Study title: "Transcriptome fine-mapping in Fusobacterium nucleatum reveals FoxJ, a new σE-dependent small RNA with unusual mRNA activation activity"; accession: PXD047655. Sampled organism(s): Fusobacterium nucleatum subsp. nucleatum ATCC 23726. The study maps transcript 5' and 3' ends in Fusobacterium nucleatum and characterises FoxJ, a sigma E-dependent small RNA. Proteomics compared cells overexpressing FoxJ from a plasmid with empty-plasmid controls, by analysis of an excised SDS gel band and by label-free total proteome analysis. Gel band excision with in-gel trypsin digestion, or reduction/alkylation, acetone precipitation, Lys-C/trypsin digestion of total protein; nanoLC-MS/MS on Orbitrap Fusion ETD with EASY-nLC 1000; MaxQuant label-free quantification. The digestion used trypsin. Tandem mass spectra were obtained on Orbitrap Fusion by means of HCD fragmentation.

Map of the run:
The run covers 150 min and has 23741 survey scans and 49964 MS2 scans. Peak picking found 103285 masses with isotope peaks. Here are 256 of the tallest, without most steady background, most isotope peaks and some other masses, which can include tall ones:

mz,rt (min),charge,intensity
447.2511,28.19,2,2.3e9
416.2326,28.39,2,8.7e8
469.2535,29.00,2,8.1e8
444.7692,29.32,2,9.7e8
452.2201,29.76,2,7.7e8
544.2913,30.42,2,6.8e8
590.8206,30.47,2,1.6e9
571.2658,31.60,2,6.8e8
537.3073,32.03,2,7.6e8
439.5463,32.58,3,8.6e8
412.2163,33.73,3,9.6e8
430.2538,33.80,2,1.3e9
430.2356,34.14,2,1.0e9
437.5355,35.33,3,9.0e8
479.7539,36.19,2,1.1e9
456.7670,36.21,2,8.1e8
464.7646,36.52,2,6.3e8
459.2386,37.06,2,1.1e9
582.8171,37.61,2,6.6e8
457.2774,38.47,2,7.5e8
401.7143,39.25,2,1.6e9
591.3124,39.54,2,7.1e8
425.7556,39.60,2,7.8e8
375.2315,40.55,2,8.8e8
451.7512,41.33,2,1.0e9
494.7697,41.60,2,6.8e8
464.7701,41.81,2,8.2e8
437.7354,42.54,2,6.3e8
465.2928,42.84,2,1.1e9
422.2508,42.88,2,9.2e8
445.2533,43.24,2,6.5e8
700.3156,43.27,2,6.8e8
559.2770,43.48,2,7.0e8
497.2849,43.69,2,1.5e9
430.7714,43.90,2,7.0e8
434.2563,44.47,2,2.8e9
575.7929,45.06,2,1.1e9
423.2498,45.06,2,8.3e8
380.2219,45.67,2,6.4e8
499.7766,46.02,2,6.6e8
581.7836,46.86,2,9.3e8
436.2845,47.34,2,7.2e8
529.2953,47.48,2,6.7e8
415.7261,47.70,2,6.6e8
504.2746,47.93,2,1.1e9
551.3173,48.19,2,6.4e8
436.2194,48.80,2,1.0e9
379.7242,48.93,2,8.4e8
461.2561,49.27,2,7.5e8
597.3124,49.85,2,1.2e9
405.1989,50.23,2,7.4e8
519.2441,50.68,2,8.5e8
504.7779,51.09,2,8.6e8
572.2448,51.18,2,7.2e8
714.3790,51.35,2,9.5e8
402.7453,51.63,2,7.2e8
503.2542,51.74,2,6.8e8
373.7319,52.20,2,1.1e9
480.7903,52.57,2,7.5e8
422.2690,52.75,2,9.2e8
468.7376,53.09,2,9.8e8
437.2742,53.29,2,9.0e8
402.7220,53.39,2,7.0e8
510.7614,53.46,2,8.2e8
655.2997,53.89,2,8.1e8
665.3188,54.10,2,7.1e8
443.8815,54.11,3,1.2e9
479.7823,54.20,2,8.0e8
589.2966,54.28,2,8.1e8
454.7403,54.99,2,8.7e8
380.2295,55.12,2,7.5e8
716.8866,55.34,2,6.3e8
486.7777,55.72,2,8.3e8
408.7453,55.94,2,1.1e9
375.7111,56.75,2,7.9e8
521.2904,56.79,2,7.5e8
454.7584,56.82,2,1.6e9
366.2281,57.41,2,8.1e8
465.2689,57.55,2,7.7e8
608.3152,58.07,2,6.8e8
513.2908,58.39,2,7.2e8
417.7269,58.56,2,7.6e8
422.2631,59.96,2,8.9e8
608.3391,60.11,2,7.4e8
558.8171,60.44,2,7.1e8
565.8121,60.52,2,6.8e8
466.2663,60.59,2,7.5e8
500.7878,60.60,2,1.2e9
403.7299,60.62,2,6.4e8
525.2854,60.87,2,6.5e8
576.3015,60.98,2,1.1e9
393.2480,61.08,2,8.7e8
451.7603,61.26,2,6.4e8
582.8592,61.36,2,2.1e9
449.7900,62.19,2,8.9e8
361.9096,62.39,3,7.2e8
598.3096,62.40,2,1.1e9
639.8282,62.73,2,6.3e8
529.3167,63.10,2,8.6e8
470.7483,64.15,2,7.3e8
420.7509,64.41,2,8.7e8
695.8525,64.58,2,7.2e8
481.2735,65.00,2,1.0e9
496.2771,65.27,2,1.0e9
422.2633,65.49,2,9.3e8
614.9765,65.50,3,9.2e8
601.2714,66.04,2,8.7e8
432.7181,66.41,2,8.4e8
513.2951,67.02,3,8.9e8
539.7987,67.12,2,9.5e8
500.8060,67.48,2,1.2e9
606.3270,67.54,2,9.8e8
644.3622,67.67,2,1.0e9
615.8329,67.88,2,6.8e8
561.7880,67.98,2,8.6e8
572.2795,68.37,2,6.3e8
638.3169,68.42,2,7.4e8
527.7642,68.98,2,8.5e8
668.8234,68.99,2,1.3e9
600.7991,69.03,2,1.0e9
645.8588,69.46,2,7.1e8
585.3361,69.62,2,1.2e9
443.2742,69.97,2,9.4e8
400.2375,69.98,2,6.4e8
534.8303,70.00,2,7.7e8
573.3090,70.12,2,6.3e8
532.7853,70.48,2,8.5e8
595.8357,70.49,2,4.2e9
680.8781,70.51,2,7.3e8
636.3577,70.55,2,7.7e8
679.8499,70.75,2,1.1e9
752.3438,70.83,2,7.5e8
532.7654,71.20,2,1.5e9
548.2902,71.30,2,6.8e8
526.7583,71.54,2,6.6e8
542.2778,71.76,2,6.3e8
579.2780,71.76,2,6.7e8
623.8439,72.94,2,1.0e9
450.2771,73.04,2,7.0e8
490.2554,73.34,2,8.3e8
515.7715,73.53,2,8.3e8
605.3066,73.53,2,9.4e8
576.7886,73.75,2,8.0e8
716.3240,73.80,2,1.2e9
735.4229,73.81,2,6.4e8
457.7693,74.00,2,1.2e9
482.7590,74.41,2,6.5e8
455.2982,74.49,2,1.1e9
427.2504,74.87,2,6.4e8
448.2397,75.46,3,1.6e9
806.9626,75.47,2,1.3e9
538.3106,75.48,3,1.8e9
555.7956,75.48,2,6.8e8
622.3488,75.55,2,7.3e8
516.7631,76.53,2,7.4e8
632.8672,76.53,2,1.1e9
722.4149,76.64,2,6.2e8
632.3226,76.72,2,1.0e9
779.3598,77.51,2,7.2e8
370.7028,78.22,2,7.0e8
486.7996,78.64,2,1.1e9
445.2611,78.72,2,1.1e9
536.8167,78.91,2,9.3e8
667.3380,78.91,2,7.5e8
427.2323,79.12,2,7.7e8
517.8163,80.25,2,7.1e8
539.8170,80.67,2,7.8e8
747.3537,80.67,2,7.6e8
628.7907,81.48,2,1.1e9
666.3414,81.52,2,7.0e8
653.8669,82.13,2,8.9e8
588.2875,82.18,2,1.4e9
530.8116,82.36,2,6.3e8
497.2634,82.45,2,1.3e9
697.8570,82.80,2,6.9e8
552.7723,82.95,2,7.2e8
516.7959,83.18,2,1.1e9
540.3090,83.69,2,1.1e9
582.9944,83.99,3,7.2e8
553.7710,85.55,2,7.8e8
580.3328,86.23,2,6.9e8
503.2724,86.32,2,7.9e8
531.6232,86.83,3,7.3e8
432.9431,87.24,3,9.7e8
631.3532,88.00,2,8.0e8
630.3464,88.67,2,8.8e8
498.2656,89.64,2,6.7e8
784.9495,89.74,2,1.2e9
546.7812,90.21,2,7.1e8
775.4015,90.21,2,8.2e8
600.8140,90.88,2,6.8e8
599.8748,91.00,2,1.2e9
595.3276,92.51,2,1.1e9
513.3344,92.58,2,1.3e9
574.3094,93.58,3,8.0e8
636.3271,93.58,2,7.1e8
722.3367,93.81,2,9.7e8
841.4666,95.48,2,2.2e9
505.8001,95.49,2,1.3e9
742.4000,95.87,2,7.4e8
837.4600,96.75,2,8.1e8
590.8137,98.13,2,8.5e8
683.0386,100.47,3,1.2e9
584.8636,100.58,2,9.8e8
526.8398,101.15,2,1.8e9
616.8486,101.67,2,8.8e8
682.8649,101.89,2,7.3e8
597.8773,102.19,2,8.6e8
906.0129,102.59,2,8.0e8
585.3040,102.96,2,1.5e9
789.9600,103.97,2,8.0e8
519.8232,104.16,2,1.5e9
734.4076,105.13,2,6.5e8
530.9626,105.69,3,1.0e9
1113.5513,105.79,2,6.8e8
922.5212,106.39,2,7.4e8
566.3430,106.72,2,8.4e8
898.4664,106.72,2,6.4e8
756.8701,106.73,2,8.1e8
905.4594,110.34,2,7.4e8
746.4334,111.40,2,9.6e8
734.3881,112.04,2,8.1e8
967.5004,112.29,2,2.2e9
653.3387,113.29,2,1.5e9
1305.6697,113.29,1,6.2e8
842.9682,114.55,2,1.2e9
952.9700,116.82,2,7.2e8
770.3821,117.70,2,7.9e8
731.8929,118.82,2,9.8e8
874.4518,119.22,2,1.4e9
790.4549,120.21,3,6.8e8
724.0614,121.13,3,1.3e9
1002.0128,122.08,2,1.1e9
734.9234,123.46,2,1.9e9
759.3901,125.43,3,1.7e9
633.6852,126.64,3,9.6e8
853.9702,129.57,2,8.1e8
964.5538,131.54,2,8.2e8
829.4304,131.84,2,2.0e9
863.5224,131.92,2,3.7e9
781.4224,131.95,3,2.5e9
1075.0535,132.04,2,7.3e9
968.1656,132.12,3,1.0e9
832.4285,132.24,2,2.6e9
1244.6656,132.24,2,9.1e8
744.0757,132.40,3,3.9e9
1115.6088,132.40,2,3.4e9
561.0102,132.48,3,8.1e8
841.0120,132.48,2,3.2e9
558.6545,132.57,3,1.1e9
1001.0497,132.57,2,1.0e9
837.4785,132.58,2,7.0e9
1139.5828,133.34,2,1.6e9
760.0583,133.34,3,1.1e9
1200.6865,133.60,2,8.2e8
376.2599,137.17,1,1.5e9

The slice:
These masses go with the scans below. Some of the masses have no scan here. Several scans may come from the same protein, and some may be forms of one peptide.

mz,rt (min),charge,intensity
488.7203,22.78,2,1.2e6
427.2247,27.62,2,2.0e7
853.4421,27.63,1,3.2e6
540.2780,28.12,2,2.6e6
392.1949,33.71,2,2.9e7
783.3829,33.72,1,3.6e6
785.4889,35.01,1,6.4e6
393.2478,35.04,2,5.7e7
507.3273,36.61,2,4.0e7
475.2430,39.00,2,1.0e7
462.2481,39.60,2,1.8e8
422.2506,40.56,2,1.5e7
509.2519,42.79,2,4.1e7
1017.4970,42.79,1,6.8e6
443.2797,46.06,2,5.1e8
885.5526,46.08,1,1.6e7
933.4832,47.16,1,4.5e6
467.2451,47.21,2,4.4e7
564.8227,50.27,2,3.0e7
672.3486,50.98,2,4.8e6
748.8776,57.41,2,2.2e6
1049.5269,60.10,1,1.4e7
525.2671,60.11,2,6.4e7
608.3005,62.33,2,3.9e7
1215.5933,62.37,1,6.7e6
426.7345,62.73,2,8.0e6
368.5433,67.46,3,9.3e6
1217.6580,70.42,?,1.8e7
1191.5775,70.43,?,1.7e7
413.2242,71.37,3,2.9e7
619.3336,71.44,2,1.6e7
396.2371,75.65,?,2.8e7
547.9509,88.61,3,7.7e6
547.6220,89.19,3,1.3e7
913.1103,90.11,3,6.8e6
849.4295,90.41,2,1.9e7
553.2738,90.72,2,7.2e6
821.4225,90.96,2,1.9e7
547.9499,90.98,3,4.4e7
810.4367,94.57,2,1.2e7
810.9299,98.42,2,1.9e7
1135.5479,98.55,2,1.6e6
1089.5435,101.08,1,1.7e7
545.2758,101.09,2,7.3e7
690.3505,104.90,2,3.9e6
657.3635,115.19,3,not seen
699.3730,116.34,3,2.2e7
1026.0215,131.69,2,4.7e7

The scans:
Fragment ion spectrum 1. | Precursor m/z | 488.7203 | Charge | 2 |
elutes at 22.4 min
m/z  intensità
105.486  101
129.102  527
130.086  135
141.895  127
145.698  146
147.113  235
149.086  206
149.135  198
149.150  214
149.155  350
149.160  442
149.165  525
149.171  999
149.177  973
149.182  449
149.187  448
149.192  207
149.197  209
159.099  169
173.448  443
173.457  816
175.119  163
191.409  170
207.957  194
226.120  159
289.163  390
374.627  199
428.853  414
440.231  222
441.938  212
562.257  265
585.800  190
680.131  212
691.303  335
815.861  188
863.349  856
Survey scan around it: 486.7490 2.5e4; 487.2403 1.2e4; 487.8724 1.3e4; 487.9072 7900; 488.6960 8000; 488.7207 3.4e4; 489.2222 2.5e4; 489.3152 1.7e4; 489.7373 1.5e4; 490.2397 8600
Assignment: IGDEGTDNR [99%]
Protein: Alanine--tRNA ligase (alaS, D5RBP3)
Ion assignments: 863.349 [y8] | 289.163 [y2] | 691.303 [y6] | 562.257 [y5] | 175.119 [y1]

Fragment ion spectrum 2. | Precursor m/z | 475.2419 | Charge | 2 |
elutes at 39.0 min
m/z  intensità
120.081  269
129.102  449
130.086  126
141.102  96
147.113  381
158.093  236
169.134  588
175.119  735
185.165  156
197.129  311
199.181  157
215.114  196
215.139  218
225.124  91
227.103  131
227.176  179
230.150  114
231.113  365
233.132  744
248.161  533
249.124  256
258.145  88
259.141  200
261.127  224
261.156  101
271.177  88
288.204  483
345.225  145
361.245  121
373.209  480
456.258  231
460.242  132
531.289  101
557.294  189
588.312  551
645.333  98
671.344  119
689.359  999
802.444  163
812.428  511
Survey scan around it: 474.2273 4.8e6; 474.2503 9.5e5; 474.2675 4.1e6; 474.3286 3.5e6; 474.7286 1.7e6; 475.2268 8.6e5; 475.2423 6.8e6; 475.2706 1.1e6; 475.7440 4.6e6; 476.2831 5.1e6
Assignment: M[Oxidation]LTGNEIR [99%]
Protein: Alanine--tRNA ligase (alaS, D5RBP3)
Ion assignments: 689.359 [y6] | 233.132 [a2] | 175.119 [y1] | 588.312 [y5] | 288.204 [y2] | 197.129 [b2-CH4SO] | 158.093 [y1-NH3] | 261.127 [b2] | 802.444 [y7] | 671.344 [y6-H2O] | 531.289 [y4] | 271.177 [y2-NH3]

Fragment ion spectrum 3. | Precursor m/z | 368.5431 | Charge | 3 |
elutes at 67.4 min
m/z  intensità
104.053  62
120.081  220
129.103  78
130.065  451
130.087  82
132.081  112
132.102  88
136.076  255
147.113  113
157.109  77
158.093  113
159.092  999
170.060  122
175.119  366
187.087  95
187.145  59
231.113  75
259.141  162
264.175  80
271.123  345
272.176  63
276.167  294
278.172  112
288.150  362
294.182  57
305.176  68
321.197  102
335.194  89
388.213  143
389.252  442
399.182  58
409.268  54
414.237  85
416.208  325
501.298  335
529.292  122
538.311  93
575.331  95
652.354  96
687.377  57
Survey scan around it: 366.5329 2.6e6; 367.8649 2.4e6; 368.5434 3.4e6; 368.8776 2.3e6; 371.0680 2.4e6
Assignment: MRQLWITR [99%]
Protein: Large ribosomal subunit protein bL20 (rplT, Q8RGH2)
Ion assignments: 159.092 [imm W] | 389.252 [y3] | 175.119 [y1] | 288.150 [b2] | 271.123 [b2-NH3] | 501.298 [a4] | 416.208 [b3] | 276.167 [y2] | 259.141 [y2-NH3] | 388.213 [a3] | 529.292 [b4] | 158.093 [y1-NH3] | 575.331 [y4] | 157.109 [y1-H2O] | 104.053 [imm M] | 399.182 [b3-NH3]

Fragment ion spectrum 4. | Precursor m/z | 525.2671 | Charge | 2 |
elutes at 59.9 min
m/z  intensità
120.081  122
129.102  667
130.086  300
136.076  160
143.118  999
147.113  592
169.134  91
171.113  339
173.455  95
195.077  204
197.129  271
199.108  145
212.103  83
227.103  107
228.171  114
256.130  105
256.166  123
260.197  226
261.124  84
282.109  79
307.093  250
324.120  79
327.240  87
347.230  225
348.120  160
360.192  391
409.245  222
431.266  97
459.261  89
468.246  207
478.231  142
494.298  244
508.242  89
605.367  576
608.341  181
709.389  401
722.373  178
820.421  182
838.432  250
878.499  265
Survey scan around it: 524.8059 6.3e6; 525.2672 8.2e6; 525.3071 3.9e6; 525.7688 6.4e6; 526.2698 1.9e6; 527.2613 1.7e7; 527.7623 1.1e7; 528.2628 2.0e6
Assignment: NPETNFSLK [99%]
Protein: Alanine--tRNA ligase (alaS, D5RBP3)
Ion assignments: 129.102 [y1-H2O] | 147.113 [y1] | 709.389 [y6] | 130.086 [y1-NH3] | 838.432 [y7] | 494.298 [y4] | 260.197 [y2] | 347.230 [y3] | 468.246 [y8^2] | 195.077 [b2-NH3] | 820.421 [y7-H2O] | 608.341 [y5] | 120.081 [imm F] | 212.103 [b2] | 324.120 [b3-NH3]

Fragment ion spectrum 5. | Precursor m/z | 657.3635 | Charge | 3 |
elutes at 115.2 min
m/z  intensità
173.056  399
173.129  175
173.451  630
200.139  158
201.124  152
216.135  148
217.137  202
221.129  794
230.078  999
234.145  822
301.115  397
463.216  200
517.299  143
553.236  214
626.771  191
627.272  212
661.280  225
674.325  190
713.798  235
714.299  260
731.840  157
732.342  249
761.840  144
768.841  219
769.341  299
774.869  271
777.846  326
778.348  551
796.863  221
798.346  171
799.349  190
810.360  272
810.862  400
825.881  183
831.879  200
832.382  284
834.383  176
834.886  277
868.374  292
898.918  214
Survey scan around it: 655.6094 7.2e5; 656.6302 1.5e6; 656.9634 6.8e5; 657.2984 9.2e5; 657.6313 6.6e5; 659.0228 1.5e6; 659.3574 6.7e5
Assignment: TFNLAGLIHSNIIISNDK [60%]
Protein: cysteine-S-conjugate beta-lyase (hly, D5RAN2), if the peptide is right
Ion assignments: 221.129 [a2] | 463.216 [y4]

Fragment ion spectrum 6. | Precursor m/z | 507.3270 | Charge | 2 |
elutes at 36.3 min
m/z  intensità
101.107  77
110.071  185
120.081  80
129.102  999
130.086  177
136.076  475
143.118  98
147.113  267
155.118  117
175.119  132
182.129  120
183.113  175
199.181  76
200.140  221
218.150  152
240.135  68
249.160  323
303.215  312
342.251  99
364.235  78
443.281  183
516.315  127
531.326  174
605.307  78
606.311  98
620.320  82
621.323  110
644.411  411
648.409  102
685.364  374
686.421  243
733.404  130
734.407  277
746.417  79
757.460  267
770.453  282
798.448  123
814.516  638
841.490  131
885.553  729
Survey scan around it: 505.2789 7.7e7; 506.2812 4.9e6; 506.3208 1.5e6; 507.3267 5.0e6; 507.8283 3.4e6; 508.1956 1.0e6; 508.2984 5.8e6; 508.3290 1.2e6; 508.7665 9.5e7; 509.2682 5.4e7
Assignment: KAGILLDRK [99%]
Protein: Large ribosomal subunit protein bL20 (rplT, Q8RGH2)
Ion assignments: 129.102 [y1-H2O] | 885.553 [y8] | 814.516 [y7] | 644.411 [y5] | 303.215 [y2] | 147.113 [y1] | 200.140 [b2] | 443.281 [y8^2] | 130.086 [y1-NH3] | 183.113 [b2-NH3] | 531.326 [y4] | 182.129 [b2-H2O] | 101.107 [a1] | 240.135 [b3-NH3]

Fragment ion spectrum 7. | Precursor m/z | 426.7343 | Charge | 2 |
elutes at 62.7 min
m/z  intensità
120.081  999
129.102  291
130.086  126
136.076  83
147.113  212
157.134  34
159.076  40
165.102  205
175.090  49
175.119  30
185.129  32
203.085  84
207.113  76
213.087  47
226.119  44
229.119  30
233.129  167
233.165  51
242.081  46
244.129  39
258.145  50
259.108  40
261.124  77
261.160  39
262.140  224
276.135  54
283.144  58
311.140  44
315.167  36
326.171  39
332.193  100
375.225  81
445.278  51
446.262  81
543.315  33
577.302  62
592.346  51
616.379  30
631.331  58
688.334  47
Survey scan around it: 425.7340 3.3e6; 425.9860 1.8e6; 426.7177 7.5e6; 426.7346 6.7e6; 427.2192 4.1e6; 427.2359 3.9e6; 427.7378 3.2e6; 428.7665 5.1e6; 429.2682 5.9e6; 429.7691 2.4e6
Assignment: PYFLGQK [95%]
Protein: Alanine--tRNA ligase (alaS, D5RBP3)
Ion assignments: 120.081 [imm F] | 129.102 [y1-H2O] | 147.113 [y1] | 233.129 [a2] | 130.086 [y1-NH3] | 332.193 [y3] | 136.076 [imm Y] | 261.124 [b2] | 283.144 [YF-CO internal] | 233.165 [FL-CO internal] | 592.346 [y5] | 445.278 [y4] | 258.145 [y2-NH3] | 311.140 [YF internal] | 261.160 [FL internal] | 315.167 [y3-NH3]

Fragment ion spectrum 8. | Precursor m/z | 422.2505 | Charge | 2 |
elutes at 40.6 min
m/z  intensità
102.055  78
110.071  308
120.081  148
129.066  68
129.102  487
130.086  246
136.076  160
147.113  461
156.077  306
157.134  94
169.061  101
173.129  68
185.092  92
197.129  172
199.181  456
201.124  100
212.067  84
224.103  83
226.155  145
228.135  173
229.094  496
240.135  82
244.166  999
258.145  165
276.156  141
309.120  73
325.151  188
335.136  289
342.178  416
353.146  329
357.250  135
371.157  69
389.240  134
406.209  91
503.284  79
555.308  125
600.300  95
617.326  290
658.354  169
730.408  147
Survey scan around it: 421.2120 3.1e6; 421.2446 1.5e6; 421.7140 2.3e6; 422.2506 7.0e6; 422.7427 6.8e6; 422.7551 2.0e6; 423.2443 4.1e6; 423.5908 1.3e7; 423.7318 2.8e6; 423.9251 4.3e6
Assignment: IINNLEK [50%]; alternatively ILNNIEK [50%]
Mass alone cannot separate the I and L versions.
Protein: a variant or close relative of Alanine--tRNA ligase (alaS, D5RBP3)
Ion assignments, assuming the first: 129.102 [y1-H2O] | 147.113 [y1] | 199.181 [a2] | 342.178 [INN internal] | 617.326 [y5] | 130.086 [y1-NH3] | 258.145 [y2-H2O] | 730.408 [y6] | 276.156 [y2] | 389.240 [y3] | 600.300 [y5-NH3] | 503.284 [y4] | 102.055 [imm E]

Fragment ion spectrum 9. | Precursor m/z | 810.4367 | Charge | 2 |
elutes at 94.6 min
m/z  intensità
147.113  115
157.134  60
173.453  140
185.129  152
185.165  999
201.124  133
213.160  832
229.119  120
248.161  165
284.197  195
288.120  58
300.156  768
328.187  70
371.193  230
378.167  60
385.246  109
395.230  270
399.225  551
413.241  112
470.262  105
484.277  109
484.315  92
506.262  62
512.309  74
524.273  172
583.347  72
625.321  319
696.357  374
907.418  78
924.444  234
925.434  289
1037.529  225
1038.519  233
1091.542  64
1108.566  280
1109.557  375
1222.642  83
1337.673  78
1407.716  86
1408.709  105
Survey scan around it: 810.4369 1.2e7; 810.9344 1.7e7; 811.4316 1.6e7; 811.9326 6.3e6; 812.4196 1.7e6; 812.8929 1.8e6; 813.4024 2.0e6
Assignment: VLADIALNNATEFTK [99%]
Protein: Large ribosomal subunit protein bL20 (rplT, Q8RGH2)
Ion assignments: 185.165 [a2] | 213.160 [b2] | 300.156 [LAD internal] | 399.225 [b4] | 696.357 [y6] | 625.321 [y5] | 1108.566 [y10] | 395.230 [y3] | 924.444 [y8] | 371.193 [ADIA internal] | 1037.529 [y9] | 284.197 [b3] | 524.273 [y4] | 248.161 [y2] | 185.129 [LA internal] | 201.124 [DI-CO internal] | 229.119 [DI internal] | 147.113 [y1] | 413.241 [LADI internal] | 1408.709 [y13+i] | 484.315 [a5] | 1407.716 [y13] | 907.418 [y8-NH3] | 512.309 [b5] | 583.347 [b6] | 1091.542 [y10-NH3] | 506.262 [y4-H2O] | 157.134 [LA-CO internal] | 378.167 [TEF internal]

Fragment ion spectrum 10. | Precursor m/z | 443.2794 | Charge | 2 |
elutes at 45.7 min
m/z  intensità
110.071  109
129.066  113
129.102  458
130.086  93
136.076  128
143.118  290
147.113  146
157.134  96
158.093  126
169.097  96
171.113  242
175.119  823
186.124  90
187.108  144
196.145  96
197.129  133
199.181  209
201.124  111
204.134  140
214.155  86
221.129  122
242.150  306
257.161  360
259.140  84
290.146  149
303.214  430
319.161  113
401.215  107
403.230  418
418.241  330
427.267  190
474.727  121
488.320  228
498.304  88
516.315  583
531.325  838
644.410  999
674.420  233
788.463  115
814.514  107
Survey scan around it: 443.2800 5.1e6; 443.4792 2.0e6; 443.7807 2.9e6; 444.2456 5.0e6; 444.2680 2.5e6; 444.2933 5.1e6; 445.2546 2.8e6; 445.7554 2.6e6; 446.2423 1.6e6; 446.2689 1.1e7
Compared with scan 6, the neutral mass is about 128.10 Da lighter. The peaks in common include scan 6's y1, y2, y4, y5 and y7.
Assignment: AGILLDRK [99%]
Protein: Large ribosomal subunit protein bL20 (rplT, Q8RGH2)
Ion assignments: 644.410 [y5] | 531.325 [y4] | 129.102 [y1-H2O] | 303.214 [y2] | 257.161 [y4-H2O^2] | 418.241 [y3] | 242.150 [b3] | 143.118 [GI-CO internal] | 171.113 [GI internal] | 147.113 [y1] | 129.066 [b2] | 814.514 [y7] | 401.215 [y3-NH3] | 130.086 [y1-NH3] | 498.304 [LLDR internal] | 214.155 [a3]

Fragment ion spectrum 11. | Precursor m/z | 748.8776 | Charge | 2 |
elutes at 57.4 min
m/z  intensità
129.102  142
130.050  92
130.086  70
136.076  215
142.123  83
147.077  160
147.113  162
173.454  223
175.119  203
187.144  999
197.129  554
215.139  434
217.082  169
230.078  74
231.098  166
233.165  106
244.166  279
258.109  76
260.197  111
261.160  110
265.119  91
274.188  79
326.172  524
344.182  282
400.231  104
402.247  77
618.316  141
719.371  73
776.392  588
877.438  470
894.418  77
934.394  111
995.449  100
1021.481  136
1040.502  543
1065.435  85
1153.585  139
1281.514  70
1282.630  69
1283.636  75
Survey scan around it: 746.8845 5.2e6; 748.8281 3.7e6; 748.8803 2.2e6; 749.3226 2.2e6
Assignment: LFIQC[Carbamidomethyl]SPHNPAGR [90%]
Protein: cysteine-S-conjugate beta-lyase (hly, D5RAN2)
Ion assignments: 326.172 [y6^2] | 175.119 [y1] | 261.160 [b2] | 233.165 [a2] | 400.231 [y4] | 995.449 [y9]

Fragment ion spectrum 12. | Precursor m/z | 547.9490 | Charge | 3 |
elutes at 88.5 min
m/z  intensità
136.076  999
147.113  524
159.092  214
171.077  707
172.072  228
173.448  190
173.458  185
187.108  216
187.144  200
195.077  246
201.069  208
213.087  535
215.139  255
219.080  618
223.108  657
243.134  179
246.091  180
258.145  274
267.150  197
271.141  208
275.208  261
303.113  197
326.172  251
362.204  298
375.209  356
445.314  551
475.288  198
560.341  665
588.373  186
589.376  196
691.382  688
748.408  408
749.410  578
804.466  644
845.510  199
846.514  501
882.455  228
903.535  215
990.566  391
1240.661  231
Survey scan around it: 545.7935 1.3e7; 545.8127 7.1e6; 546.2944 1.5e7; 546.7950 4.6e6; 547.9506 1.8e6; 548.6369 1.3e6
Assignment: MNGVSYSVLMN[Deamidated]GLKK [99%]
Protein: Large ribosomal subunit protein bL20 (rplT, Q8RGH2)
Ion assignments: 136.076 [imm Y] | 691.382 [y6] | 560.341 [y5] | 804.466 [y7] | 445.314 [y4] | 147.113 [y1] | 990.566 [y9] | 275.208 [y2] | 1240.661 [y11] | 903.535 [y8] | 271.141 [NGV internal] | 303.113 [b3] | 246.091 [b2]

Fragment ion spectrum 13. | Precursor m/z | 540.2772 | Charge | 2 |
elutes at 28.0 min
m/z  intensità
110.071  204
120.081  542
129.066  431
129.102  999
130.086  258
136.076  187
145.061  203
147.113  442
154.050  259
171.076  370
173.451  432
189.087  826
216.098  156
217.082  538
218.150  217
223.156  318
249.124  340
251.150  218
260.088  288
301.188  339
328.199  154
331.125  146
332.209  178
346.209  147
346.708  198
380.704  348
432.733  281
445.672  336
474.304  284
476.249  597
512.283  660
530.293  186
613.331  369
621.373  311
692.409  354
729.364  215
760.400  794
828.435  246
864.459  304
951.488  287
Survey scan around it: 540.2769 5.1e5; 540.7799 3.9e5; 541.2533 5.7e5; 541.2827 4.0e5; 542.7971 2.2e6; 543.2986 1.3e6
Assignment: GASGDAFKQAK [99%]
Protein: Large ribosomal subunit protein bL20 (rplT, Q8RGH2)
Ion assignments: 129.102 [y1-H2O] | 476.249 [y9^2] | 120.081 [imm F] | 147.113 [y1] | 129.066 [b2] | 692.409 [y6] | 621.373 [y5] | 864.459 [y8] | 260.088 [SGD internal] | 951.488 [y9] | 474.304 [y4] | 432.733 [y8^2] | 130.086 [y1-NH3] | 218.150 [y2] | 346.708 [y6^2] | 216.098 [b3] | 328.199 [y3-H2O] | 346.209 [y3] | 331.125 [ASGD internal]

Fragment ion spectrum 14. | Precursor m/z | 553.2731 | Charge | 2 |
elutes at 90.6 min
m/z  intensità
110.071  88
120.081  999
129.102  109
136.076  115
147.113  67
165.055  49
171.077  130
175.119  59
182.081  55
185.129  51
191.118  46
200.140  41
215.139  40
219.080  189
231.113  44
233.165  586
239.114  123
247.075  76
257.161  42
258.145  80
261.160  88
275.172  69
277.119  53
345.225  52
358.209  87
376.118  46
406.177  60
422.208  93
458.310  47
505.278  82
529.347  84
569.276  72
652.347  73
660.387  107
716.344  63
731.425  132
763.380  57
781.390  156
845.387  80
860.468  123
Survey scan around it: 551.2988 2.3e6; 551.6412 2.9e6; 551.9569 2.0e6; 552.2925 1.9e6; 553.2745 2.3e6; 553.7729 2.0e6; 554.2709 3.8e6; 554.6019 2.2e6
Assignment: FIEFFM[Oxidation]QK [99%]
Protein: Alanine--tRNA ligase (alaS, D5RBP3)
Ion assignments: 120.081 [imm F] | 233.165 [a2] | 781.390 [y6-CH4SO] | 129.102 [y1-H2O] | 422.208 [y3] | 261.160 [b2] | 358.209 [y3-CH4SO] | 505.278 [y4-CH4SO] | 258.145 [y2-NH3] | 845.387 [y6] | 652.347 [y5-CH4SO] | 569.276 [y4] | 275.172 [y2] | 147.113 [y1] | 716.344 [y5] | 277.119 [EF internal] | 257.161 [y2-H2O]
Another precursor seems to contribute: DMEAMAIGLR (2+, m/z 553.77): 175.119 [y1] | 247.075 [b2] | 345.225 [y3] | 376.118 [b3] | 458.310 [y4] | 529.347 [y5] | 660.387 [y6] | 731.425 [y7] | 860.468 [y8]

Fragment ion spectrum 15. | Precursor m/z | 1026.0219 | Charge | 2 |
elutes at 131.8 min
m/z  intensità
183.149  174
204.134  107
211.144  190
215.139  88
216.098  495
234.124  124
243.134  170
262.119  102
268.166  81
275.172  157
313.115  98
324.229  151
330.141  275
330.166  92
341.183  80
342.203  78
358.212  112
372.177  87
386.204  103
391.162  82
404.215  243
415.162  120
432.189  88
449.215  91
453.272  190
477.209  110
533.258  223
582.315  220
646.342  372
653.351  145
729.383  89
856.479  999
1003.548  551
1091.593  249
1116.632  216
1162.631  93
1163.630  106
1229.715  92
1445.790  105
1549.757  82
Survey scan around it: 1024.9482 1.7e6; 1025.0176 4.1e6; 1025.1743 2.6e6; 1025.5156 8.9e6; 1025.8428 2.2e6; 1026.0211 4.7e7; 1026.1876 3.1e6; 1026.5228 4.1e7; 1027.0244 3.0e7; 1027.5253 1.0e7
Assignment: TNNFETDLLFPILEEAGK [99%]
Protein: Alanine--tRNA ligase (alaS, D5RBP3)
Ion assignments: 856.479 [y8] | 1003.548 [y9] | 216.098 [b2] | 646.342 [y6] | 330.141 [b3] | 404.215 [y4] | 533.258 [y5] | 582.315 [PILEE internal] | 1116.632 [y10] | 211.144 [PI internal] | 453.272 [PILE internal] | 183.149 [PI-CO internal] | 243.134 [LE internal] | 275.172 [y3] | 324.229 [PIL internal] | 653.351 [PILEEA internal] | 234.124 [NF-CO internal] | 358.212 [LFP internal] | 477.209 [b4] | 204.134 [y2] | 1445.790 [y13] | 386.204 [y4-H2O] | 262.119 [NF internal] | 313.115 [b3-NH3] | 1229.715 [y11] | 330.166 [TDL internal] | 449.215 [a4] | 215.139 [LE-CO internal] | 372.177 [LEE internal] | 391.162 [NFE internal] | 342.203 [DLL internal]

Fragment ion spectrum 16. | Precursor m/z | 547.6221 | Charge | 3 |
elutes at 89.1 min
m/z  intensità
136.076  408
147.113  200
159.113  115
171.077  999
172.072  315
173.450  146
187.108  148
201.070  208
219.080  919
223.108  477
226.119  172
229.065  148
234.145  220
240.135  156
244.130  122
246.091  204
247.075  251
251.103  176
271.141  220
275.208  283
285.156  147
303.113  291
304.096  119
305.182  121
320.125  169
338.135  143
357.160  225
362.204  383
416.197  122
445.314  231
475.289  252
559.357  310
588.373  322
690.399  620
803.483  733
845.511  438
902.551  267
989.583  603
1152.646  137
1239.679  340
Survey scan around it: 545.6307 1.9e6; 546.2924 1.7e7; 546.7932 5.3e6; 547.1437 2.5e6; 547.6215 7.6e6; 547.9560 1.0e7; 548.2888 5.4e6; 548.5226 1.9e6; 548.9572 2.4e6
Against scan 12, the neutral mass is about 0.98 Da lighter. Recurring here: scan 12's b2, b3, y1, y2 and y4. Shifted by that mass: that scan's y5 to 559.357, y6 to 690.399, y7 to 803.483, y8 to 902.551, y9 to 989.583.
Assignment: MNGVSYSVLMNGLKK [99%]
Protein: Large ribosomal subunit protein bL20 (rplT, Q8RGH2)
Ion assignments: 803.483 [y7] | 690.399 [y6] | 989.583 [y9] | 223.108 [SY-CO internal] | 136.076 [imm Y] | 1239.679 [y11] | 172.072 [NG internal] | 559.357 [y5] | 303.113 [b3] | 275.208 [y2] | 902.551 [y8] | 445.314 [y4] | 271.141 [NGV internal] | 246.091 [b2] | 147.113 [y1] | 251.103 [SY internal] | 226.119 [GVS-H2O internal] | 320.125 [SYS-H2O internal] | 187.108 [VS internal] | 229.065 [b2-NH3] | 285.156 [NGL internal] | 338.135 [SYS internal] | 1152.646 [y10] | 244.130 [GVS internal] | 416.197 [LMNG internal] | 159.113 [VS-CO internal]
Another precursor seems to contribute: DMGSILLGASK (2+, m/z 546.29): 234.145 [y2] | 247.075 [b2] | 304.096 [b3] | 305.182 [y3] | 362.204 [y4] | 475.289 [y5] | 588.373 [y6] | 845.511 [y9]

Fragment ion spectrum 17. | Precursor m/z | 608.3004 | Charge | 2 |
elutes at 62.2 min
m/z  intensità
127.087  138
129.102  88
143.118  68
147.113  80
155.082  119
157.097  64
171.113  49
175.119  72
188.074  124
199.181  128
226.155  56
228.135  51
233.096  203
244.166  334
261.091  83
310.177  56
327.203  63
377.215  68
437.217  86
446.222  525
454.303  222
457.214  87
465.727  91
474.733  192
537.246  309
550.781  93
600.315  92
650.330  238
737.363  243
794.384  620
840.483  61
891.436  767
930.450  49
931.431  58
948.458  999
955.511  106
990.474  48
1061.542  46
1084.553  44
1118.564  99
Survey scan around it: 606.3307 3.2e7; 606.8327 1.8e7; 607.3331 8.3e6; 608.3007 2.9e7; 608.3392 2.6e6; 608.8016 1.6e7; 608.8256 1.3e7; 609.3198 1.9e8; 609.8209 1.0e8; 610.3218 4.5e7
Assignment: MEDGSLEPLPK [99%]
Protein: Alanine--tRNA ligase (alaS, D5RBP3)
Ion assignments: 244.166 [y2] | 454.303 [y4] | 233.096 [a2] | 955.511 [y9] | 129.102 [y1-H2O] | 261.091 [b2] | 147.113 [y1] | 840.483 [y8] | 226.155 [y2-H2O] | 1084.553 [y10]

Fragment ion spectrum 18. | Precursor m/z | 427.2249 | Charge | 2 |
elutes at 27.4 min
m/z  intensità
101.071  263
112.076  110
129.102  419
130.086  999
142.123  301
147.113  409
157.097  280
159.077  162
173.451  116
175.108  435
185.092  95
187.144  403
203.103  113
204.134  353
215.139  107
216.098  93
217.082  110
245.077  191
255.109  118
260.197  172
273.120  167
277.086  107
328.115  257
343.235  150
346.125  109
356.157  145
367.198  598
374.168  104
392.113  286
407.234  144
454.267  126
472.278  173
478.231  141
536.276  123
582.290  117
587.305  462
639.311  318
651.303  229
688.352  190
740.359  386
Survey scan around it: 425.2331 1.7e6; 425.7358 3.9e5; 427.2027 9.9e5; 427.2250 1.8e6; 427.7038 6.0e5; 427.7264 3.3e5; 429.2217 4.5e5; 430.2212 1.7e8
Assignment: ITGSQYGK [99%]
Protein: Alanine--tRNA ligase (alaS, D5RBP3)
Ion assignments: 130.086 [y1-NH3] | 367.198 [y3] | 129.102 [y1-H2O] | 147.113 [y1] | 187.144 [a2] | 740.359 [y7] | 204.134 [y2] | 639.311 [y6] | 101.071 [imm Q] | 273.120 [GSQ internal] | 478.231 [y4-NH3] | 255.109 [GSQ-H2O internal] | 582.290 [y5] | 215.139 [b2] | 374.168 [TGSQ internal]

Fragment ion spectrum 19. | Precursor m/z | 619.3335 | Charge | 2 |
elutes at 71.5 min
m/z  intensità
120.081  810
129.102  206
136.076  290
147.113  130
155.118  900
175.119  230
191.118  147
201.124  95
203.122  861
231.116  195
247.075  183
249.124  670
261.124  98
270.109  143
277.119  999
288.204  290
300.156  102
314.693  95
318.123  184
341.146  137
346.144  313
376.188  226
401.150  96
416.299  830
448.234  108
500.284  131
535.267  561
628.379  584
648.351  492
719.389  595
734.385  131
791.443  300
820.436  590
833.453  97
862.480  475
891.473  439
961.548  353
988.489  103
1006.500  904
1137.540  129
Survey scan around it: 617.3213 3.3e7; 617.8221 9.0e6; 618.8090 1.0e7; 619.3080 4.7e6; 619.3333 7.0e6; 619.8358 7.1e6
Assignment: FEVAYPDLRK [99%]
Protein: Alanine--tRNA ligase (alaS, D5RBP3)
Ion assignments: 277.119 [b2] | 416.299 [y3] | 120.081 [imm F] | 249.124 [a2] | 628.379 [y5] | 862.480 [y7] | 961.548 [y8] | 791.443 [y6] | 136.076 [imm Y] | 376.188 [b3] | 129.102 [y1-H2O] | 147.113 [y1] | 300.156 [EVA internal] | 261.124 [YP internal] | 314.693 [y5^2]

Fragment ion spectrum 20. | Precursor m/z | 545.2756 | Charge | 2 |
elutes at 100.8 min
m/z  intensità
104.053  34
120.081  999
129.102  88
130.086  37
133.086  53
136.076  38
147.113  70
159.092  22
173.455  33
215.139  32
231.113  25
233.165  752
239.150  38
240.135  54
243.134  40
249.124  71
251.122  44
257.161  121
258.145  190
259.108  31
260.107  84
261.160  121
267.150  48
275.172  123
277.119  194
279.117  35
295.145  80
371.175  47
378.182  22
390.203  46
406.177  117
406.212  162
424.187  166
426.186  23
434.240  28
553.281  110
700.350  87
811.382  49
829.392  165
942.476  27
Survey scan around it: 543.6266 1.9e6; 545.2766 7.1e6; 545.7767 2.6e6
Relative to scan 14, the neutral mass is about 15.99 Da lighter. Shared peaks include that scan's b2, y1 and y2. Moved by the same mass: that scan's y3 to 406.212, y4 to 553.281, y5 to 700.350, y6 to 829.392.
Assignment: FIEFFMQK [99%]
Protein: Alanine--tRNA ligase (alaS, D5RBP3)
Ion assignments: 120.081 [imm F] | 233.165 [a2] | 277.119 [EF internal] | 258.145 [y2-NH3] | 424.187 [EFF internal] | 829.392 [y6] | 406.212 [y3] | 275.172 [y2] | 257.161 [y2-H2O] | 261.160 [b2] | 406.177 [EFF-H2O internal] | 553.281 [y4] | 129.102 [y1-H2O] | 700.350 [y5] | 260.107 [MQ internal] | 295.145 [FF internal] | 249.124 [EF-CO internal] | 147.113 [y1] | 811.382 [y6-H2O] | 267.150 [FF-CO internal] | 390.203 [b3] | 251.122 [FM-CO internal] | 243.134 [IE internal] | 130.086 [y1-NH3] | 279.117 [FM internal] | 104.053 [imm M] | 215.139 [IE-CO internal] | 259.108 [EF-H2O internal] | 942.476 [y7] | 426.186 [FFM internal]

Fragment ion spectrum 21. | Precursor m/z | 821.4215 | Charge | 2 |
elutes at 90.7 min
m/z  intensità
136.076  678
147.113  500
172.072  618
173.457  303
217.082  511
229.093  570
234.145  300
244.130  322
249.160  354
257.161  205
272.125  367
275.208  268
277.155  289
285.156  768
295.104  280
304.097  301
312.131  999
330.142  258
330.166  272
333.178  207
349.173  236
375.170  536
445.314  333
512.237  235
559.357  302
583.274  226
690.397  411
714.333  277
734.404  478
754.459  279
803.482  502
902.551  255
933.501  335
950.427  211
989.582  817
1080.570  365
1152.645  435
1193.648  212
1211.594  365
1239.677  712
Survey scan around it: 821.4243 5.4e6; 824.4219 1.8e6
The same neutral mass as scan 12, at another charge, but 2 min later. A modification may sit on another residue here, which would move the fragments between the two sites. The peaks in common include scan 12's y1, y2 and y4.
Assignment: MN[Deamidated]GVSYSVLMNGLKK [98%]
Protein: Large ribosomal subunit protein bL20 (rplT, Q8RGH2)
Ion assignments: 989.582 [y9] | 285.156 [NGL internal] | 1239.677 [y11] | 136.076 [imm Y] | 803.482 [y7] | 147.113 [y1] | 1152.645 [y10] | 690.397 [y6] | 272.125 [N[Deamidated]GV internal] | 445.314 [y4] | 244.130 [GVS internal] | 559.357 [y5] | 304.097 [b3] | 275.208 [y2] | 902.551 [y8]

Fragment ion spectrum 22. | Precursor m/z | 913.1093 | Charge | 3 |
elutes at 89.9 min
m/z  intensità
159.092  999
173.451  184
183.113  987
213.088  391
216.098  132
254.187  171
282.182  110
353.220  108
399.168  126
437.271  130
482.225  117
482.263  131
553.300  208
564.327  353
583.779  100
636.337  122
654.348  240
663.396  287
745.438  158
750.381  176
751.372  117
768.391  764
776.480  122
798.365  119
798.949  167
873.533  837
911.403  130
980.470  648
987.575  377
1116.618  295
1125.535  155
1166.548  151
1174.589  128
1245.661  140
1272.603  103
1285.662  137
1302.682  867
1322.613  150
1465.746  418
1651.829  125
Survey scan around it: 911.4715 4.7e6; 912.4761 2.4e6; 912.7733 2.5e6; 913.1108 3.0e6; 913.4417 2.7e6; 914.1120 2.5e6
Assignment: KLITCDLKNTDGYFTIDYEEVEK [60%]
Protein: cysteine-S-conjugate beta-lyase (hly, D5RAN2) (or a close relative), if the peptide is right
Ion assignments: 1302.682 [b12] | 1465.746 [b13] | 1125.535 [y9] | 1245.661 [b11] | 1285.662 [b12-NH3] | 911.403 [y7] | 1272.603 [y10]

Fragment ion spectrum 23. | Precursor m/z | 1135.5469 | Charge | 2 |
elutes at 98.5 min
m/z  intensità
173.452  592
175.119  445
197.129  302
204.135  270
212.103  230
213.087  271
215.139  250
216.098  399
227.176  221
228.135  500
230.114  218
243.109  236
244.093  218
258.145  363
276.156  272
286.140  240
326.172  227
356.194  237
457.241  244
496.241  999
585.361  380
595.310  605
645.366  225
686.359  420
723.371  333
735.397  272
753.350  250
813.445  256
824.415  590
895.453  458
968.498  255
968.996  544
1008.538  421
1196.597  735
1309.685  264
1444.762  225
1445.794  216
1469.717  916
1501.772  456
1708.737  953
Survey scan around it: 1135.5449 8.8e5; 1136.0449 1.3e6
Assignment: INQTEC[Carbamidomethyl]NTLGMLATQVGYEK [99%]
Protein: cysteine-S-conjugate beta-lyase (hly, D5RAN2)
Ion assignments: 496.241 [y4] | 1196.597 [y11] | 595.310 [y5] | 824.415 [y7] | 228.135 [b2] | 895.453 [y8] | 1008.538 [y9] | 258.145 [y2-H2O] | 723.371 [y6] | 276.156 [y2] | 1309.685 [y12] | 457.241 [b4] | 356.194 [b3]

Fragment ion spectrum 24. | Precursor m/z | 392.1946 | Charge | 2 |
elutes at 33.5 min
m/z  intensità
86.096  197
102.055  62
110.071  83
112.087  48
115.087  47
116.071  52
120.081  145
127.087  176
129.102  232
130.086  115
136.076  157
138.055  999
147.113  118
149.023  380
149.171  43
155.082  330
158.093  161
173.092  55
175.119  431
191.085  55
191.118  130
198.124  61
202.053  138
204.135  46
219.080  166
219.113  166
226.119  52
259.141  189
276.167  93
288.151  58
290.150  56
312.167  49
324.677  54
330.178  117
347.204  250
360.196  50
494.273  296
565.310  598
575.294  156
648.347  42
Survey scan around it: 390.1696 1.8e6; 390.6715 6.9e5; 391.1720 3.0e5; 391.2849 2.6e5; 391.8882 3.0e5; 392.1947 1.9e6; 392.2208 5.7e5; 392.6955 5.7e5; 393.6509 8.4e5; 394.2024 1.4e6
Assignment: AM[Oxidation]AFATR [99%]
Protein: Large ribosomal subunit protein bL20 (rplT, Q8RGH2)
Ion assignments: 565.310 [y5] | 175.119 [y1] | 155.082 [b2-CH4SO] | 494.273 [y4] | 347.204 [y3] | 259.141 [y2-NH3] | 219.080 [b2] | 158.093 [y1-NH3] | 120.081 [imm F] | 330.178 [y3-NH3] | 276.167 [y2] | 290.150 [AFA internal] | 191.085 [a2] | 226.119 [b3-CH4SO] | 360.196 [p-CH4SO^2] | 112.087 [imm R-NH3] | 648.347 [y6-CH4SO]

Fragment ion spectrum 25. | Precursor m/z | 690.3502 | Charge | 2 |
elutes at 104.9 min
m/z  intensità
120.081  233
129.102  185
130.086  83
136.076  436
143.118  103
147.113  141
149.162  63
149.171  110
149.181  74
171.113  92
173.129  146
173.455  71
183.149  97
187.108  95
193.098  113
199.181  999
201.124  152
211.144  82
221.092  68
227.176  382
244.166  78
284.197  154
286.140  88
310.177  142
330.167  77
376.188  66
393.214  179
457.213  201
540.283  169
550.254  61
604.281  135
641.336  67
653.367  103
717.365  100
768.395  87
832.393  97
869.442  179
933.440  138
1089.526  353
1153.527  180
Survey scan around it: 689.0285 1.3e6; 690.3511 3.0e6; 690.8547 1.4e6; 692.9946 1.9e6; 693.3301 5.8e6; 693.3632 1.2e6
Assignment: LLGYTDLFM[Oxidation]YK [99%]
Protein: Alanine--tRNA ligase (alaS, D5RBP3)
Ion assignments: 199.181 [a2] | 136.076 [imm Y] | 227.176 [b2] | 1089.526 [y9-CH4SO] | 120.081 [imm F] | 457.213 [y3] | 129.102 [y1-H2O] | 1153.527 [y9] | 869.442 [y7-CH4SO] | 393.214 [y3-CH4SO] | 540.283 [y4-CH4SO] | 284.197 [b3] | 310.177 [y2] | 147.113 [y1] | 933.440 [y7] | 604.281 [y4] | 193.098 [GY-CO internal] | 143.118 [LG-CO internal] | 653.367 [y5-CH4SO] | 717.365 [y5] | 832.393 [y6] | 171.113 [LG internal] | 768.395 [y6-CH4SO] | 130.086 [y1-NH3] | 330.167 [TDL internal] | 221.092 [GY internal] | 376.188 [DLF internal]

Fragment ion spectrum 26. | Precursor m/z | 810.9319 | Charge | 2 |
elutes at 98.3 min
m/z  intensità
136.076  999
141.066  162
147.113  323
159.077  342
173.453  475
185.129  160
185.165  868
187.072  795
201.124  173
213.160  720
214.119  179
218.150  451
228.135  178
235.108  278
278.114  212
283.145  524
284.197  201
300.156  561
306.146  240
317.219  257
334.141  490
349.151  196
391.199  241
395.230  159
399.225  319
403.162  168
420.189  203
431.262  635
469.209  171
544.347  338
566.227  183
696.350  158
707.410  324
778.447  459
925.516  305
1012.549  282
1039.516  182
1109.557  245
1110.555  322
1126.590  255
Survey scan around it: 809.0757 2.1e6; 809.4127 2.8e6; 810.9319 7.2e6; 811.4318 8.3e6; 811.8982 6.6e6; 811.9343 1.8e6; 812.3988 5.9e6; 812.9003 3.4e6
Relative to scan 9, this peptide measures about 0.99 Da heavier. Recurring here: that scan's b2, b3, b4, y1 and y3. Moved by the same mass: scan 9's y10 to 1109.557.
Assignment: VLADIALNN[Deamidated]ATEFTK [65%]; alternatively VLADIALN[Deamidated]NATEFTK [30%]
Same sequence; the site is what is uncertain.
Protein: Large ribosomal subunit protein bL20 (rplT, Q8RGH2)
Ion assignments, assuming the first: 185.165 [a2] | 213.160 [b2] | 300.156 [LAD internal] | 147.113 [y1] | 1110.555 [y10+i] | 399.225 [b4] | 1109.557 [y10] | 284.197 [b3] | 395.230 [y3]

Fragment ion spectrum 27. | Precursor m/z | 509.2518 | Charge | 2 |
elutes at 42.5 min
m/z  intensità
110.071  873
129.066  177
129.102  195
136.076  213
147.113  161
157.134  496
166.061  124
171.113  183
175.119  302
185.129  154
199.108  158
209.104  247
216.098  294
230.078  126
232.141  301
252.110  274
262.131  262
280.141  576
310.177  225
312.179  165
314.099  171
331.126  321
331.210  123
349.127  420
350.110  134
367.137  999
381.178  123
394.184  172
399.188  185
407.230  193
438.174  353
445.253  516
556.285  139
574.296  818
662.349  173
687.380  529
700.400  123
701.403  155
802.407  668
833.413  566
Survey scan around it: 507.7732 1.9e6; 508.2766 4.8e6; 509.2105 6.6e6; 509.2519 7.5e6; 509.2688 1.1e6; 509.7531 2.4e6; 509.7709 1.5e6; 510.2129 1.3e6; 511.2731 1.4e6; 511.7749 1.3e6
Assignment: TNDLENVGR [99%]
Protein: Alanine--tRNA ligase (alaS, D5RBP3)
Ion assignments: 574.296 [y5] | 802.407 [y7] | 687.380 [y6] | 445.253 [y4] | 331.126 [b3] | 175.119 [y1] | 232.141 [y2] | 216.098 [b2] | 314.099 [b3-NH3] | 556.285 [y5-H2O] | 331.210 [y3]

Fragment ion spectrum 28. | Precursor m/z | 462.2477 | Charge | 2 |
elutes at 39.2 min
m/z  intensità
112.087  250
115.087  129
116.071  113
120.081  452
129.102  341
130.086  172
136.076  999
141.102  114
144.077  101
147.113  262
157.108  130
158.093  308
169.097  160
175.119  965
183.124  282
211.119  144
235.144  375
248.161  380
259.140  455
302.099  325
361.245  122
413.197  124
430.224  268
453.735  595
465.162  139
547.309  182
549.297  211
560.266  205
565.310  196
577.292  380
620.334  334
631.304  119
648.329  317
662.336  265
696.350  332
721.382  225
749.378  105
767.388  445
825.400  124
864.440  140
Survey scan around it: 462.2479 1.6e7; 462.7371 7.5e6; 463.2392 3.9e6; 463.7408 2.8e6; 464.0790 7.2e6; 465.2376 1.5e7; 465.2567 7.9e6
Assignment: RAMAFATR [99%]
Protein: Large ribosomal subunit protein bL20 (rplT, Q8RGH2)
Ion assignments: 175.119 [y1] | 453.735 [p-NH3^2] | 259.140 [y2-NH3] | 120.081 [imm F] | 767.388 [y7] | 577.292 [b5] | 620.334 [a6] | 696.350 [y6] | 648.329 [b6] | 158.093 [y1-NH3] | 430.224 [b4] | 112.087 [imm R-NH3] | 721.382 [a7] | 549.297 [a5] | 560.266 [b5-NH3] | 565.310 [y5] | 211.119 [b2-NH3] | 157.108 [y1-H2O] | 413.197 [b4-NH3] | 631.304 [b6-NH3] | 749.378 [b7]

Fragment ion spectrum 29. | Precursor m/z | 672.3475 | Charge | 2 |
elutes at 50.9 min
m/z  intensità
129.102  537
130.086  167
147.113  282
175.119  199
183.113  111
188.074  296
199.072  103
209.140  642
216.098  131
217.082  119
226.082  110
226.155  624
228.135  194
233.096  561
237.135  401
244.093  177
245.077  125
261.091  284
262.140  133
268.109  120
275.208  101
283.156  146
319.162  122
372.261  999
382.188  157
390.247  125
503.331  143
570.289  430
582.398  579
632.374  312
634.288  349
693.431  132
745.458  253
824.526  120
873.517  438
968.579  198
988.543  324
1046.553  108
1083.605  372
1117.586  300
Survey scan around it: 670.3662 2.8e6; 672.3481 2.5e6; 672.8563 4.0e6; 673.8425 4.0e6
Compared with scan 17, the neutral mass is about 128.09 Da heavier. Recurring here: scan 17's b2 and y1. Moved by the same mass: that scan's y2 to 372.261 (y3 here), y4 to 582.398 (y5 here), y8 to 968.579 (y9 here), y9 to 1083.605 (y10 here).
Assignment: MEDGSLEPLPKK [99%]
Protein: Alanine--tRNA ligase (alaS, D5RBP3)
Ion assignments: 372.261 [y3] | 582.398 [y5] | 233.096 [a2] | 129.102 [y1-H2O] | 1083.605 [y10] | 261.091 [b2] | 147.113 [y1] | 968.579 [y9] | 130.086 [y1-NH3] | 693.431 [y6-H2O] | 824.526 [y7] | 275.208 [y2]
Another precursor seems to contribute: INEDGAIEISKR (2+, m/z 672.86): 175.119 [y1] | 228.135 [b2] | 390.247 [y3] | 503.331 [y4] | 632.374 [y5] | 745.458 [y6] | 873.517 [y8] | 988.543 [y9] | 1117.586 [y10]

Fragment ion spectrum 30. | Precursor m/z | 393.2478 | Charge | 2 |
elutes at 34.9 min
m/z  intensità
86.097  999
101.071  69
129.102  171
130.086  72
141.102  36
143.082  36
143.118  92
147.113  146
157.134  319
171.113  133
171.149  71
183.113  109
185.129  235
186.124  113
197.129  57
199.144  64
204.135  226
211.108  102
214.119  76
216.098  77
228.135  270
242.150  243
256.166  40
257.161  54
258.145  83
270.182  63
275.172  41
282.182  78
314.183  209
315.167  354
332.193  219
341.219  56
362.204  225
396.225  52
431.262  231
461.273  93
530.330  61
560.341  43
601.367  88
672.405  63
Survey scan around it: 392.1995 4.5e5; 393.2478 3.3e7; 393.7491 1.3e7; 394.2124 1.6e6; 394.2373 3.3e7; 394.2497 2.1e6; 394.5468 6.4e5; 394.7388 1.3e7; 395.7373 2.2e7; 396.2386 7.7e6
Assignment: IAAVVQGK [99%]
Protein: Alanine--tRNA ligase (alaS, D5RBP3)
Ion assignments: 86.097 [imm L/I] | 315.167 [y3-NH3] | 157.134 [a2] | 228.135 [VQ internal] | 242.150 [AAV internal] | 185.129 [b2] | 431.262 [y4] | 204.135 [y2] | 332.193 [y3] | 314.183 [y3-H2O] | 129.102 [y1-H2O] | 147.113 [y1] | 171.113 [AV internal] | 186.124 [y2-H2O] | 143.118 [AV-CO internal] | 601.367 [y6] | 130.086 [y1-NH3] | 171.149 [VV-CO internal] | 101.071 [imm Q] | 199.144 [VV internal] | 672.405 [y7] | 270.182 [AVV internal] | 530.330 [y5] | 341.219 [AAVV internal] | 256.166 [b3] | 143.082 [AA internal]

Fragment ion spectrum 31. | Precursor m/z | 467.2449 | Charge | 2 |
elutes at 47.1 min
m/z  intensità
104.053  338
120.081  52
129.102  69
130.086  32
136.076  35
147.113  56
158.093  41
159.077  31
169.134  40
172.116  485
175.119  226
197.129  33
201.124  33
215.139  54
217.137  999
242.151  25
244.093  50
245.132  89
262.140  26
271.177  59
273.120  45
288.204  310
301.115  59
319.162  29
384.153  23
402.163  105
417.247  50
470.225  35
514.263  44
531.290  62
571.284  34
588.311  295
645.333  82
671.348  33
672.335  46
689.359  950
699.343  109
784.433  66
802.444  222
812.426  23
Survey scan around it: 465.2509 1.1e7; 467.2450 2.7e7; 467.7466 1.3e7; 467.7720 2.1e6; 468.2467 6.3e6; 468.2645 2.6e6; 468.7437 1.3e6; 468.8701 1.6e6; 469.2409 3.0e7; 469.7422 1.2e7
Compared with scan 2, the neutral mass is about 15.99 Da lighter. The peaks in common include that scan's y1, y2, y4, y5, y6 and y7. Shifted by that mass: that scan's b2 to 245.132.
Assignment: MLTGNEIR [99%]
Protein: Alanine--tRNA ligase (alaS, D5RBP3)
Ion assignments: 217.137 [a2] | 689.359 [y6] | 104.053 [imm M] | 288.204 [y2] | 588.311 [y5] | 175.119 [y1] | 802.444 [y7] | 402.163 [TGNE internal] | 245.132 [b2] | 784.433 [y7-H2O] | 531.290 [y4] | 271.177 [y2-NH3] | 301.115 [GNE internal] | 215.139 [LT internal] | 417.247 [y3] | 244.093 [NE internal] | 672.335 [y6-NH3] | 273.120 [TGN internal] | 514.263 [y4-NH3] | 158.093 [y1-NH3] | 571.284 [y5-NH3] | 671.348 [y6-H2O] | 197.129 [LT-H2O internal] | 159.077 [TG internal]

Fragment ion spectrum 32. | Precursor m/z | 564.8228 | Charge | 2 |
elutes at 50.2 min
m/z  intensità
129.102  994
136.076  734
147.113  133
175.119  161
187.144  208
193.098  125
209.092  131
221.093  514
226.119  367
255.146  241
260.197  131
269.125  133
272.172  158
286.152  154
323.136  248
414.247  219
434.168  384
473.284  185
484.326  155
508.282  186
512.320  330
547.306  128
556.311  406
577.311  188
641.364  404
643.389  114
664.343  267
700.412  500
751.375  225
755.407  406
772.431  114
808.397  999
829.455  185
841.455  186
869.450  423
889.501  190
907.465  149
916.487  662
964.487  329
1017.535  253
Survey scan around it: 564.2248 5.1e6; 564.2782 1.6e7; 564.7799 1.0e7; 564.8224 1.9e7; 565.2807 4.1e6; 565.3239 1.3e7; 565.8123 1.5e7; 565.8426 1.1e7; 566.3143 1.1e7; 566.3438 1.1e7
Assignment: IVSEGGIAAGVR [99%]
Protein: a variant or close relative of Alanine--tRNA ligase (alaS, D5RBP3)
Ion assignments: 916.487 [y10] | 700.412 [y8] | 556.311 [p-NH3^2] | 508.282 [y11^2] | 473.284 [y5] | 829.455 [y9] | 175.119 [y1] | 643.389 [y7]
Another precursor seems to contribute: YGVGSSYAAPR (2+, m/z 564.28): 221.093 [b2] | 272.172 [y2] | 414.247 [y4] | 577.311 [y5] | 664.343 [y6] | 751.375 [y7] | 808.397 [y8] | 907.465 [y9] | 964.487 [y10]

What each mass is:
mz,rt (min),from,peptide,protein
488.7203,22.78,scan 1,IGDEGTDNR,alaS
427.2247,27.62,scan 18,ITGSQYGK,alaS
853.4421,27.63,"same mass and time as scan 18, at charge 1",ITGSQYGK,alaS
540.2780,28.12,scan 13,GASGDAFKQAK,rplT
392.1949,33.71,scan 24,AM[Oxidation]AFATR,rplT
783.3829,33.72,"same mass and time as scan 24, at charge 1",AM[Oxidation]AFATR,rplT
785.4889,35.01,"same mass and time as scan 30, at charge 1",IAAVVQGK,alaS
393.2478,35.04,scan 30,IAAVVQGK,alaS
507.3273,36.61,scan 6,KAGILLDRK,rplT
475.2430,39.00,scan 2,M[Oxidation]LTGNEIR,alaS
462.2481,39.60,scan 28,RAMAFATR,rplT
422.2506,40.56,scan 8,IINNLEK (I or L uncertain),a variant or close relative of alaS
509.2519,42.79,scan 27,TNDLENVGR,alaS
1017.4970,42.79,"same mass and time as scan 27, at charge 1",TNDLENVGR,alaS
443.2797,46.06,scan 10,AGILLDRK,rplT
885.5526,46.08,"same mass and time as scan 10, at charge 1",AGILLDRK,rplT
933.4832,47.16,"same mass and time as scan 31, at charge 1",MLTGNEIR,alaS
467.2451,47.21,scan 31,MLTGNEIR,alaS
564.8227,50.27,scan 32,IVSEGGIAAGVR,a variant or close relative of alaS
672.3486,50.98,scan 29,MEDGSLEPLPKK,alaS
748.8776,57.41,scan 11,LFIQC[Carbamidomethyl]SPHNPAGR,hly
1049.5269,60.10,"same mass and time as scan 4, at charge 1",NPETNFSLK,alaS
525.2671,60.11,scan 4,NPETNFSLK,alaS
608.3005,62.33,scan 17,MEDGSLEPLPK,alaS
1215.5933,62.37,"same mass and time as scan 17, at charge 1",MEDGSLEPLPK,alaS
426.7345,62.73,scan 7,PYFLGQK,alaS
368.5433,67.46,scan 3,MRQLWITR,rplT
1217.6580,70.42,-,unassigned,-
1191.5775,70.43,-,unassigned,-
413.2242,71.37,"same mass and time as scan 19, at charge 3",FEVAYPDLRK,alaS
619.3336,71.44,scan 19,FEVAYPDLRK,alaS
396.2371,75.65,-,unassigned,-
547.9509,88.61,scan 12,MNGVSYSVLMN[Deamidated]GLKK,rplT
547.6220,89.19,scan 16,MNGVSYSVLMNGLKK,rplT
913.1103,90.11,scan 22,KLITCDLKNTDGYFTIDYEEVEK (uncertain),"hly (or a close relative), if the peptide is right"
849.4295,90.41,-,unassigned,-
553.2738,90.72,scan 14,FIEFFM[Oxidation]QK,alaS
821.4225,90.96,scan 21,MN[Deamidated]GVSYSVLMNGLKK,rplT
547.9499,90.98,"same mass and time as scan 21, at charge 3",MN[Deamidated]GVSYSVLMNGLKK,rplT
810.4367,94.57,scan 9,VLADIALNNATEFTK,rplT
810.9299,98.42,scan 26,VLADIALNN[Deamidated]ATEFTK (site uncertain),rplT
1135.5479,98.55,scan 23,INQTEC[Carbamidomethyl]NTLGMLATQVGYEK,hly
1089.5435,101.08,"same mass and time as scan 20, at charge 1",FIEFFMQK,alaS
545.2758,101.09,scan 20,FIEFFMQK,alaS
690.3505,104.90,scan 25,LLGYTDLFM[Oxidation]YK,alaS
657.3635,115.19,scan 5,TFNLAGLIHSNIIISNDK (uncertain),"hly, if the peptide is right"
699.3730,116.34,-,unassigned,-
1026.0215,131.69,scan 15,TNNFETDLLFPILEEAGK,alaS

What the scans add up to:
- Scans 1, 2, 4, 7, 8, 14, 15, 17, 18, 19, 20, 25, 27, 29, 30, 31 and 32: 15 peptides of Alanine--tRNA ligase (alaS, D5RBP3) or of its close relatives.
- Scans 3, 6, 9, 10, 12, 13, 16, 21, 24, 26 and 28: 8 peptides of Large ribosomal subunit protein bL20 (rplT, Q8RGH2). These scans cover residues 25-35, 40-47, 56-63 and 70-107 of its 116 residues.
- Scans 11 and 23: 2 peptides of cysteine-S-conjugate beta-lyase (hly, D5RAN2). These scans cover residues 168-180 and 270-289 of its 398 residues. Scans 5 and 22 may belong here too.